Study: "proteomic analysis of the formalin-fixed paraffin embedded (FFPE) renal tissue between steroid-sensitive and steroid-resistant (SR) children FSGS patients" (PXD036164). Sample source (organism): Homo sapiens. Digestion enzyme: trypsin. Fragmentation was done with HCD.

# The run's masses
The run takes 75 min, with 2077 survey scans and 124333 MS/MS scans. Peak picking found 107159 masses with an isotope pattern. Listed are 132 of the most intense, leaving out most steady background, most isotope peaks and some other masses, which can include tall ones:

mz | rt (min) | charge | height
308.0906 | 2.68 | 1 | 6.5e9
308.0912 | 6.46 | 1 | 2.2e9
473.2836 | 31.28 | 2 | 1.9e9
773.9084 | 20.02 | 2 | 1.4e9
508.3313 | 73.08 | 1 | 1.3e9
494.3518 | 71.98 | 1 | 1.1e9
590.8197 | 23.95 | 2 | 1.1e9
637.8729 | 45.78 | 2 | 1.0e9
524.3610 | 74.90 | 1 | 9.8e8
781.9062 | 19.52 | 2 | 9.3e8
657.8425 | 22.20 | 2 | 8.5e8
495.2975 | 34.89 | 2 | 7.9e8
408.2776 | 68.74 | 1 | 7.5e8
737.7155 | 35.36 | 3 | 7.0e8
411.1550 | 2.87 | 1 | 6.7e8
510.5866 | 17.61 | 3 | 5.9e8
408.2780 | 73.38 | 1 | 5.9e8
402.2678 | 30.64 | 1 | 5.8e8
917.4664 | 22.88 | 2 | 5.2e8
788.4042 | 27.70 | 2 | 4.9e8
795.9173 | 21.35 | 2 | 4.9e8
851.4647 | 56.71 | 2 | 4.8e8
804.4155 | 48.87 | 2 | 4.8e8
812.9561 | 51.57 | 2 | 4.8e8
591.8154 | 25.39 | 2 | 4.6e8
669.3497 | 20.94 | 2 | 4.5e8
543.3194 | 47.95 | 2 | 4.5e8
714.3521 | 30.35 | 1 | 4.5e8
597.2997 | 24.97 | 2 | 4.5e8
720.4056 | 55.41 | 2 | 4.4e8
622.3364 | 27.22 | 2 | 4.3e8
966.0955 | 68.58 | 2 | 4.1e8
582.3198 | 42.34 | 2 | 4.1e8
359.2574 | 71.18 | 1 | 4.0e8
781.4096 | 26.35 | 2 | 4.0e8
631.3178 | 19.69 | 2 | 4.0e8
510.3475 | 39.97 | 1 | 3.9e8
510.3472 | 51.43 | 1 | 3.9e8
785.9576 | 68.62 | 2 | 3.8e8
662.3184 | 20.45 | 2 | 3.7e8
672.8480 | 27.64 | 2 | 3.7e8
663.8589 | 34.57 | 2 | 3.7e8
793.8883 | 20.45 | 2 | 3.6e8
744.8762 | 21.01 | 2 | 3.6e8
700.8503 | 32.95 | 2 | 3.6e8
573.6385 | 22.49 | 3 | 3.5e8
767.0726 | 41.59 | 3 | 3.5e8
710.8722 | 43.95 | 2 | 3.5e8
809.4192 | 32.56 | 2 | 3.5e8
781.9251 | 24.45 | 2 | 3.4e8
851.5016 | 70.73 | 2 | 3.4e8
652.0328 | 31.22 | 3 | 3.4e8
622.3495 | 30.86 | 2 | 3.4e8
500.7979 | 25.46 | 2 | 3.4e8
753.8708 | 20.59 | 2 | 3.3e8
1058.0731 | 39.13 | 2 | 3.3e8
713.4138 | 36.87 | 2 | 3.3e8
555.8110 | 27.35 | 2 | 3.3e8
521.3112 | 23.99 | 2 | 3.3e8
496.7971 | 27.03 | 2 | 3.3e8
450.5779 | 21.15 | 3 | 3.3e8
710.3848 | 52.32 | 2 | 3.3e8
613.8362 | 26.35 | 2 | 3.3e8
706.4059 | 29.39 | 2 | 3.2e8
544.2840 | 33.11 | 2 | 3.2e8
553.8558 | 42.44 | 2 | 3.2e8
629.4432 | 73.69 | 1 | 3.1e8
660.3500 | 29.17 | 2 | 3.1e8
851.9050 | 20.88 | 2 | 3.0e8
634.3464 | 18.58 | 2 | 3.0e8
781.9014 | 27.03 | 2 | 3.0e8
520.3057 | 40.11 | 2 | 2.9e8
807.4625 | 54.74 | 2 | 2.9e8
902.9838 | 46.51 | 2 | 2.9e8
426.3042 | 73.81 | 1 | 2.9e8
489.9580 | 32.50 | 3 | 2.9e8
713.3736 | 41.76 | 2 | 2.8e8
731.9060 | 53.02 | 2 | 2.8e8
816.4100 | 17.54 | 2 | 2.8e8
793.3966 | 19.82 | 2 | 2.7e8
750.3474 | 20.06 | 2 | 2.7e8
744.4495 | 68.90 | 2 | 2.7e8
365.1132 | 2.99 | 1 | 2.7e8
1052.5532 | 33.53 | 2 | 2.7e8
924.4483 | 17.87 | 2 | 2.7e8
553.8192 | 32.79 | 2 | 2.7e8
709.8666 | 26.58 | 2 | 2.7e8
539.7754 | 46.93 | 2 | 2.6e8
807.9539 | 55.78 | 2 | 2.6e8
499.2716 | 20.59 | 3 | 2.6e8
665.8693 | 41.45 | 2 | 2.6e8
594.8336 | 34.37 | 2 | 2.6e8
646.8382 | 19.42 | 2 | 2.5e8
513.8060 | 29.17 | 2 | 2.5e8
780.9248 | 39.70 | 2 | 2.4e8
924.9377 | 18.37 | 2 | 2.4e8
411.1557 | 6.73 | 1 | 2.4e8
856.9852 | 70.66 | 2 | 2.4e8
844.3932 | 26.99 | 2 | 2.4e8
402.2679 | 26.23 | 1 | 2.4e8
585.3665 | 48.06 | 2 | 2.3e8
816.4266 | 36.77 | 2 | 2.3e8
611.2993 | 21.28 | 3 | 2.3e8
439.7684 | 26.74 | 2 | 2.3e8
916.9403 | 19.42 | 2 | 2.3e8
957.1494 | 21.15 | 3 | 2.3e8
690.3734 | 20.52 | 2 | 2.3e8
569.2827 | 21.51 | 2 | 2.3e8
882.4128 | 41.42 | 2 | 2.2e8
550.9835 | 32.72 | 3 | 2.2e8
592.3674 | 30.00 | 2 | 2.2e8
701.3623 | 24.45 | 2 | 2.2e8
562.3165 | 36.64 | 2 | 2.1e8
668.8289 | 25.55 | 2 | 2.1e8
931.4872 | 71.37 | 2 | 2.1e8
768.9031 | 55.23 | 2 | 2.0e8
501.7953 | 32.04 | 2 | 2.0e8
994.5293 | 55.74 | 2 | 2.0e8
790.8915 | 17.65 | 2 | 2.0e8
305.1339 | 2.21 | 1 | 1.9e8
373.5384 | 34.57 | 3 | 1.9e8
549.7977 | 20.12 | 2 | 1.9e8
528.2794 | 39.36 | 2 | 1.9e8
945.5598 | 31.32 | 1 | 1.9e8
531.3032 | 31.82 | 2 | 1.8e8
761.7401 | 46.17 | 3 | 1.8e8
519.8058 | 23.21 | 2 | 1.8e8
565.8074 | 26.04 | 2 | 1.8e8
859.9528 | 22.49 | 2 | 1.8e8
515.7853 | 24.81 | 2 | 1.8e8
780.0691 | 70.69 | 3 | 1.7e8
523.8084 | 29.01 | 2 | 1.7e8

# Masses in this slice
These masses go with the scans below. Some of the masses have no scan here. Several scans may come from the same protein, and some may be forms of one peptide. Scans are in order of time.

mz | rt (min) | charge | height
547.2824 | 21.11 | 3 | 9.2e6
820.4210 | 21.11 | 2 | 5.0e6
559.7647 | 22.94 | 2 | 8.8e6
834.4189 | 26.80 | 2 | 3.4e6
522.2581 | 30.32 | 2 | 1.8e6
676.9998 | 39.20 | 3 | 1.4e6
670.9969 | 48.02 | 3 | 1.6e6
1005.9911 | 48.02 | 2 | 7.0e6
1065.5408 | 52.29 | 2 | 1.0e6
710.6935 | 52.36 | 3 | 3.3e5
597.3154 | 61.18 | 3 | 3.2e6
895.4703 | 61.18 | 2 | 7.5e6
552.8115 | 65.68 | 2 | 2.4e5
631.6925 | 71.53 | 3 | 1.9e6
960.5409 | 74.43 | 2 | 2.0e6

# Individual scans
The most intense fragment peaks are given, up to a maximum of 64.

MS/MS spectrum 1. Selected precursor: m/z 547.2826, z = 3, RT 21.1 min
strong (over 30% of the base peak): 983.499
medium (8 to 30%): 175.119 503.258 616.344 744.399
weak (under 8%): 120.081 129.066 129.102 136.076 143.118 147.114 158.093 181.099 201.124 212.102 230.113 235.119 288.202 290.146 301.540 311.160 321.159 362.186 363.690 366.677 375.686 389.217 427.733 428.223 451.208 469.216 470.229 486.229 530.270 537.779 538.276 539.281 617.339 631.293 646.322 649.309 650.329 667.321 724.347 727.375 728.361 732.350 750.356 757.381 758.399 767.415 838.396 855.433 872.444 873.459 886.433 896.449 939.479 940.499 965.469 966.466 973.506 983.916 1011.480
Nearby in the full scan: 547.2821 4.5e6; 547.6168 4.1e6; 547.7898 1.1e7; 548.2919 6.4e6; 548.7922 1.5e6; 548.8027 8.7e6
Possible peptides:
  HPSFPTTQQLNVDR (secure, 99%)
Fragment matches: 120.08 [imm. F] | 158.09 [y1-NH3+] | 175.12 [y1+] | 235.12 [b2+] | 290.15 [y2+] | 375.69 [b7-H2O++] | 389.22 [y3+] | 427.73 [y7-H2O++] | 428.22 [y7-NH3++] | 451.21 [b4-H2O+] | 469.22 [b4+] | 486.23 [y4-NH3+] | 503.26 [y4+] | 537.78 [y9++] | 538.28 [y9++ 13C] | 616.34 [y5+] | 649.31 [b6-H2O+] | 667.32 [b6+] | 724.35 [b13-H2O++] | 727.38 [y6-NH3+] | 744.40 [y6+] | 750.36 [b7-H2O+] | 855.43 [y7-NH3+] | 973.51 [y8+]

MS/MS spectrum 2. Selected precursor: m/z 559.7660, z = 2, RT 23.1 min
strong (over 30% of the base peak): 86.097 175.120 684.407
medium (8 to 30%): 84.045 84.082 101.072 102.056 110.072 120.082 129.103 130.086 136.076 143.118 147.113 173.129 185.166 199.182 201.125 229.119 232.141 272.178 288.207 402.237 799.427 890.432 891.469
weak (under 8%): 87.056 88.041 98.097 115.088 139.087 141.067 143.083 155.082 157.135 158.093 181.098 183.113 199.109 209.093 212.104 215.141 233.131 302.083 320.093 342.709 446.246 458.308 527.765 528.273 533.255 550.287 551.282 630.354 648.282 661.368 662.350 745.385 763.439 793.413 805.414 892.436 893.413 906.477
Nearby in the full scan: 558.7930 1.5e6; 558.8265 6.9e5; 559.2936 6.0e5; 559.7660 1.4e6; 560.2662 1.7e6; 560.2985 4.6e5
Possible peptides:
  DGM[Oxidation]DPEGLLR (secure, 99%)
Fragment matches: 84.05 [imm. E-H2O] | 86.10 [imm. L/I] | 88.04 [a1+] | 102.06 [imm. E] | 158.09 [y1-NH3+] | 175.12 [y1+] | 288.21 [y2+] | 302.08 [b3-H2O+] | 320.09 [b3+] | 342.71 [y6++] | 458.31 [y4+] | 527.77 [precursor-CH4SO++] | 684.41 [y6+] | 799.43 [y7+]

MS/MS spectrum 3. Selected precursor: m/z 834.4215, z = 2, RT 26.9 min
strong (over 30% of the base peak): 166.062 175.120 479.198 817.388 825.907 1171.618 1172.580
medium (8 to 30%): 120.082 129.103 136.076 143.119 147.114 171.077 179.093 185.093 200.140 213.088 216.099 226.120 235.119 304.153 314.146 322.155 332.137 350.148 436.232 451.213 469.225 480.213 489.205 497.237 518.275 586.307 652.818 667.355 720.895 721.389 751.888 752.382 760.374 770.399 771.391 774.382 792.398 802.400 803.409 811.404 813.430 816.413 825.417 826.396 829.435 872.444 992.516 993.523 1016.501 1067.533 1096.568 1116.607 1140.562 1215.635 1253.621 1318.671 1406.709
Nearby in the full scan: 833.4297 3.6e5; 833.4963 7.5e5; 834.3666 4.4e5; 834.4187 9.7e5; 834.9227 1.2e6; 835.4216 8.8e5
Possible peptides:
  [Formyl]-HPSFPTTQQLNVDR (outside chance, 35%)
Fragment matches: 120.08 [imm. F] | 166.06 [b1+] | 175.12 [y1+] | 235.12 [a2+] | 322.16 [a3+] | 332.14 [b3-H2O+] | 350.15 [b3+] | 479.20 [b4-H2O+] | 586.31 [y10++] | 751.89 [y13++] | 825.42 [precursor-H2O++] | 825.91 [precursor-NH3++] | 872.44 [y7+] | 1171.62 [y10+] | 1318.67 [y11+]

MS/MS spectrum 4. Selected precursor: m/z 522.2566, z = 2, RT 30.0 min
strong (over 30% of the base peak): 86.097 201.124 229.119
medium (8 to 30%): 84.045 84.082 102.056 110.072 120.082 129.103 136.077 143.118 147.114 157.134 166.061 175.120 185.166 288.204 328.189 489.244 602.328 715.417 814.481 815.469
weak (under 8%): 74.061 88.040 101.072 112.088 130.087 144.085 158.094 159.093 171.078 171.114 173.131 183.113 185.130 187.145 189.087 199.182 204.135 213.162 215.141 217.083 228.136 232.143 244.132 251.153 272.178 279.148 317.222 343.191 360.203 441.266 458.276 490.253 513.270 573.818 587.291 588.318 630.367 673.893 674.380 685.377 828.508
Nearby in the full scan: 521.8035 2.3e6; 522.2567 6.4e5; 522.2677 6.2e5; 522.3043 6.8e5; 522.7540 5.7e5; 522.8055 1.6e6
Possible peptides:
  [Formyl]-HLM[Oxidation]WDLGK (uncertain, 40%)
Fragment matches: 84.08 [imm. K-NH3] | 86.10 [imm. L/I] | 88.04 [imm. D] | 110.07 [imm. H] | 129.10 [y1-H2O+] | 130.09 [y1-NH3+] | 147.11 [y1+] | 159.09 [imm. W] | 166.06 [b1+] | 204.14 [y2+] | 251.15 [a2+] | 279.15 [b2+] | 317.22 [y3+] | 490.25 [precursor-CH4SO++]

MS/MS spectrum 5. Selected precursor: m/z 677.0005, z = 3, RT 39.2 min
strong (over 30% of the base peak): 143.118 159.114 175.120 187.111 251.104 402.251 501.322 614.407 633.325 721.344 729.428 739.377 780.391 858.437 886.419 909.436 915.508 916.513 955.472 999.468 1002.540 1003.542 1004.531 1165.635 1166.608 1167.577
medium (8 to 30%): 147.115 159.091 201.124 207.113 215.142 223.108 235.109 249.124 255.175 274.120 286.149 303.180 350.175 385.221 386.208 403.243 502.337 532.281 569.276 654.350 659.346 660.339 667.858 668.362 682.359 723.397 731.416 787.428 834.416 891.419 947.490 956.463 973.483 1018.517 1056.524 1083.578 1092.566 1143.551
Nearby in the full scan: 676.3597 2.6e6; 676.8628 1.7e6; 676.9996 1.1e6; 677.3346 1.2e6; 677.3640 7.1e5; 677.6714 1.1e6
Possible peptides:
  Q[Deamidated]REPGLGFSFEFTEQQK (probable, 95%)
Fragment matches: 147.12 [y1+] | 286.15 [b2+] | 385.22 [y3-H2O+] | 386.21 [y3-NH3+] | 532.28 [y4+] | 569.28 [b5+] | 633.33 [y5+] | 682.36 [b6+] | 739.38 [b7+] | 780.39 [y6+] | 891.42 [y7-H2O+] | 909.44 [y7+] | 955.47 [b9-H2O+] | 956.46 [b9-NH3+] | 973.48 [b9+] | 1056.52 [y8+] | 1143.55 [y9+]

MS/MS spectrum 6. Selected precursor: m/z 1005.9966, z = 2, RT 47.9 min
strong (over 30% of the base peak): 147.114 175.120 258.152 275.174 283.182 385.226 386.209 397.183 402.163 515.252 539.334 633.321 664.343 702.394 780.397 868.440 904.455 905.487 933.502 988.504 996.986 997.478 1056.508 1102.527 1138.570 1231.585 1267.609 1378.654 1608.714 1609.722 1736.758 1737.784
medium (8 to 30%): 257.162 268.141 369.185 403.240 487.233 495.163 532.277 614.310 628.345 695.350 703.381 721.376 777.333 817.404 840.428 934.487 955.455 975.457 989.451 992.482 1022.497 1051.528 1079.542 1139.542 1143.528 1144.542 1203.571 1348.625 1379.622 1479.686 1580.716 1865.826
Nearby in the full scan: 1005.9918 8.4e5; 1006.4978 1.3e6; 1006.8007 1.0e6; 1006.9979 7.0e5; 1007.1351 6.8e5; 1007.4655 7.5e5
Relative to scan 5, this peptide measures about 18.00 Da lighter. The peaks in common include scan 5's y1+, y4+, y5+, y6+, y8+ and y9+. Moved by the same mass: scan 5's b2+ to 268.14, b6+ to 664.34, b7+ to 721.38.
Possible peptides:
  [Gln->pyro-Glu]-QREPGLGFSFEFTEQQK (probable, 90%)
Fragment matches: 147.11 [y1+] | 257.16 [y2-H2O+] | 268.14 [b2+] | 275.17 [y2+] | 369.19 [a3+] | 386.21 [y3-NH3+] | 397.18 [b3+] | 515.25 [y4-NH3+] | 532.28 [y4+] | 633.32 [y5+] | 664.34 [b6+] | 721.38 [b7+] | 780.40 [y6+] | 868.44 [b8+] | 955.46 [b9+] | 996.99 [precursor-H2O++] | 997.48 [precursor-NH3++] | 1056.51 [y8+] | 1102.53 [b10+] | 1143.53 [y9+] | 1231.59 [b11+] | 1378.65 [b12+] | 1479.69 [b13+] | 1608.71 [b14+] | 1609.72 [b14+ 13C] | 1736.76 [b15+]

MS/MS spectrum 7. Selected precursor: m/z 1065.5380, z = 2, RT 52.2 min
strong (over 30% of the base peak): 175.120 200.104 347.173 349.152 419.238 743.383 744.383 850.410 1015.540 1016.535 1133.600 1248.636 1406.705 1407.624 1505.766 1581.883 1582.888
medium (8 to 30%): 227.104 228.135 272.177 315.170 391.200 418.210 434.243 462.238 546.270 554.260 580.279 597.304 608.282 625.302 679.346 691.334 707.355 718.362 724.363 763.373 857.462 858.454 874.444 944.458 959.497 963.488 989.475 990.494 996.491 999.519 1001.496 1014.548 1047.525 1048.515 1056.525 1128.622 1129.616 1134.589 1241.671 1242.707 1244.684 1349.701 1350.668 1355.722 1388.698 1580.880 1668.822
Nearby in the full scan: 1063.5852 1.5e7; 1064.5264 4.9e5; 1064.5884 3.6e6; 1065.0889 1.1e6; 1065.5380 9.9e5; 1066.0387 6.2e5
Possible peptides:
  FSNLYVGTN[Deamidated]GIISTQDFPR (probable, 95%)
Fragment matches: 175.12 [y1+] | 315.17 [SNL internal] | 349.15 [b3+] | 391.20 [NLY internal] | 419.24 [y3+] | 434.24 [a4+] | 462.24 [b4+] | 597.30 [a5+] | 608.28 [b5-NH3+] | 625.30 [b5+] | 724.36 [b6+] | 744.38 [y14-H2O++] | 763.37 [y6+] | 850.41 [y7+] | 963.49 [y8+] | 1056.53 [precursor-H2O++] | 1133.60 [y10+] | 1248.64 [y11+] | 1350.67 [b13-NH3+] | 1388.70 [y13-H2O+] | 1406.71 [y13+] | 1505.77 [y14+] | 1668.82 [y15+]

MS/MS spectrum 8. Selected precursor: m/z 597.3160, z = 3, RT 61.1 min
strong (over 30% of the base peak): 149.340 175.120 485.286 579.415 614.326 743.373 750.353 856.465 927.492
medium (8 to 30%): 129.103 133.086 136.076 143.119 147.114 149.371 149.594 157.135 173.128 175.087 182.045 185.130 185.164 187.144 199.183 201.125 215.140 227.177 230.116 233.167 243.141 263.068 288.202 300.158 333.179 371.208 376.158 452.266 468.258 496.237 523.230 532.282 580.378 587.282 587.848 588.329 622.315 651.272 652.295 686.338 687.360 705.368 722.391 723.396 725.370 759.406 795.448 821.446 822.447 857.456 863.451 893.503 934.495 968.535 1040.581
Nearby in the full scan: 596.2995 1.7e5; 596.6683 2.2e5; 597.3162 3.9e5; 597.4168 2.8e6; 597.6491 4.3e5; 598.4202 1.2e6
Possible peptides:
  DM[Oxidation]LFQVLALEEPNVR (secure, 99%)
Fragment matches: 157.14 [LA-CO internal] | 175.12 [y1+] | 185.13 [LA internal] | 243.14 [y4++] | 263.07 [b2+] | 371.21 [y3-NH3+] | 376.16 [b3+] | 468.26 [y4-NH3+] | 485.29 [y4+] | 523.23 [b4+] | 587.28 [b5-CH4SO+] | 614.33 [y5+] | 651.27 [b5+] | 725.37 [y6-H2O+] | 743.37 [y6+] | 750.35 [b6+] | 856.47 [y7+] | 863.45 [b7+] | 927.49 [y8+] | 1040.58 [y9+]

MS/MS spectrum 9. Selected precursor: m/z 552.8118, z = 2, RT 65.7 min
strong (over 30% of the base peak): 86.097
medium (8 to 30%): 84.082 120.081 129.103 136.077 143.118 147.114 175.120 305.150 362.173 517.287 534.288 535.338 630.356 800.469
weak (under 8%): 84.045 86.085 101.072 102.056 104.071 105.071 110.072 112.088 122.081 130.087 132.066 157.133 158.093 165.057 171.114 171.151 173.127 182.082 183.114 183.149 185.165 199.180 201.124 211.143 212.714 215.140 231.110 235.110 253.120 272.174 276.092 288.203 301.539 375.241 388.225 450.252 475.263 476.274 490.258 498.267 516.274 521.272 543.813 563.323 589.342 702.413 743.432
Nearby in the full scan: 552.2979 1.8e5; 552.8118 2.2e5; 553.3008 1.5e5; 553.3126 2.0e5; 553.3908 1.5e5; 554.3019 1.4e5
Possible peptides:
  [Formyl]-YLGLLENVR (probable, 85%)
Fragment matches: 84.05 [imm. E-H2O] | 86.10 [imm. L/I] | 102.06 [imm. E] | 112.09 [imm. R-NH3] | 136.08 [imm. Y] | 143.12 [LG-CO internal] | 158.09 [y1-NH3+] | 171.11 [LG internal] | 175.12 [y1+] | 305.15 [b2+] | 362.17 [b3+] | 388.23 [y3+] | 475.26 [b4+] | 630.36 [y5+] | 743.43 [y6+] | 800.47 [y7+]

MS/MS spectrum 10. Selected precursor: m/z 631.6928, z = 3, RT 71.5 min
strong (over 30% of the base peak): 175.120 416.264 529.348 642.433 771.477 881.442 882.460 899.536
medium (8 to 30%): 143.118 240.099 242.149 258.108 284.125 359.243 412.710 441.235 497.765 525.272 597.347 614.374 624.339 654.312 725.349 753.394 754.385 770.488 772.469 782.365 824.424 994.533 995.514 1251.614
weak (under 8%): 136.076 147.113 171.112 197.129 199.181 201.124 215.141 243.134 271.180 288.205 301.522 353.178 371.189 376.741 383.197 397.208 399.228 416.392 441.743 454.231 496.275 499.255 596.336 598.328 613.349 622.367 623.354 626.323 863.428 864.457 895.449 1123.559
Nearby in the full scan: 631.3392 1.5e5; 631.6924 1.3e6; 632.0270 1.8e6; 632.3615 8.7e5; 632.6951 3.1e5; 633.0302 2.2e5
Possible peptides:
  VPADLGAEAGLQQ[Deamidated]LLGALR (favoured, 65%)
  VPADLGAEAGLQ[Deamidated]QLLGALR (outside chance, 35%)
Fragment matches for the first candidate: 143.12 [LG-CO internal] | 171.11 [LG internal] | 175.12 [y1+] | 197.13 [b2+] | 215.14 [Q[Deamidated]L-CO internal] | 242.15 [LQ internal] | 243.13 [Q[Deamidated]L internal] | 258.11 [QQ[Deamidated] internal] | 271.18 [y2-NH3+] | 284.13 [PAD internal] | 288.21 [y2+] | 359.24 [y3+] | 383.20 [b4+] | 397.21 [PADL internal] | 416.26 [y4+] | 454.23 [PADLG internal] | 496.28 [b5+] | 525.27 [PADLGA internal] | 529.35 [y5+] | 624.34 [b7+] | 642.43 [y6+] | 771.48 [y7+] | 824.42 [b9+] | 863.43 [b10-H2O+] | 881.44 [b10+] | 899.54 [y8+] | 994.53 [b11+]

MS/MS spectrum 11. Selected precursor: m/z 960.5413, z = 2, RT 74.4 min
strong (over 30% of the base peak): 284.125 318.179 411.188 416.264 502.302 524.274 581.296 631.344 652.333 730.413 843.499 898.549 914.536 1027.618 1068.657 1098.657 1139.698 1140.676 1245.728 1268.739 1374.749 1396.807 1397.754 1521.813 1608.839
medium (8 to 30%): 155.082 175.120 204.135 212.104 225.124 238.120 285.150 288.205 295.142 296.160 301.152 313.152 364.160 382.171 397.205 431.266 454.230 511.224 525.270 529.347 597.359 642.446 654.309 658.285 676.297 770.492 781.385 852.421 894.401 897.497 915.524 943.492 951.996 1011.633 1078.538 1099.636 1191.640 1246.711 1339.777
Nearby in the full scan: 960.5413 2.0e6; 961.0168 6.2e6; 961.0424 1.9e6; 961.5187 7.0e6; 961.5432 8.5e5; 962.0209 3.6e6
Possible peptides:
  [Formyl]-VPADLGAEAGLQQLLGALR (probable, 90%)
Fragment matches: 175.12 [y1+] | 225.12 [b2+] | 284.13 [PAD internal] | 288.21 [y2+] | 296.16 [b3+] | 411.19 [b4+] | 416.26 [y4+] | 454.23 [PADLG internal] | 524.27 [b5+] | 525.27 [PADLGA internal] | 529.35 [y5+] | 581.30 [b6+] | 652.33 [b7+] | 770.49 [y7+] | 781.39 [b8+] | 852.42 [b9+] | 898.55 [y8+] | 1011.63 [y9+] | 1068.66 [y10+] | 1139.70 [y11+] | 1268.74 [y12+] | 1339.78 [y13+] | 1396.81 [y14+]

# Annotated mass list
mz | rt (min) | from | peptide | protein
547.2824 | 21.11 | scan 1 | HPSFPTTQQLNVDR | NID2
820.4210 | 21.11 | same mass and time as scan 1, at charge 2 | HPSFPTTQQLNVDR | NID2
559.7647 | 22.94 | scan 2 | DGM[Oxidation]DPEGLLR | RGN
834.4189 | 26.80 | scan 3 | [Formyl]-HPSFPTTQQLNVDR (only a guess) | NID2, if the peptide is right
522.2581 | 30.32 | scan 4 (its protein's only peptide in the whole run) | [Formyl]-HLM[Oxidation]WDLGK (only a guess) | SDHC, if the peptide is right (rests on one peptide)
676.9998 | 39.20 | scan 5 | Q[Deamidated]REPGLGFSFEFTEQQK | ACADM
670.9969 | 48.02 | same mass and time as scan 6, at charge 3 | [Gln->pyro-Glu]-QREPGLGFSFEFTEQQK | ACADM
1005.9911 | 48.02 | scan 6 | [Gln->pyro-Glu]-QREPGLGFSFEFTEQQK | ACADM
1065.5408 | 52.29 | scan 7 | FSNLYVGTN[Deamidated]GIISTQDFPR | NID2
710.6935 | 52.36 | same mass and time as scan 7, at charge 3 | FSNLYVGTN[Deamidated]GIISTQDFPR | NID2
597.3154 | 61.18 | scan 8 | DM[Oxidation]LFQVLALEEPNVR | SPR
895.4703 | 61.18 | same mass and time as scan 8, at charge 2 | DM[Oxidation]LFQVLALEEPNVR | SPR
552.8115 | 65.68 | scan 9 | [Formyl]-YLGLLENVR | MYO1B (or a close relative)
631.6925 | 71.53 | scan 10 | VPADLGAEAGLQQ[Deamidated]LLGALR (site uncertain) | SPR
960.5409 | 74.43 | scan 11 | [Formyl]-VPADLGAEAGLQQLLGALR | SPR

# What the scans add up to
- Scans 1 and 7: 2 peptides of Nidogen-2 (NID2, Q14112). These scans cover residues 72-90 and 715-728 of its 1375 residues. Scan 3 may belong here too.
- Scans 8, 10 and 11: 2 peptides of Sepiapterin reductase (SPR, P35270). These scans cover residues 66-84 and 178-192 of its 261 residues.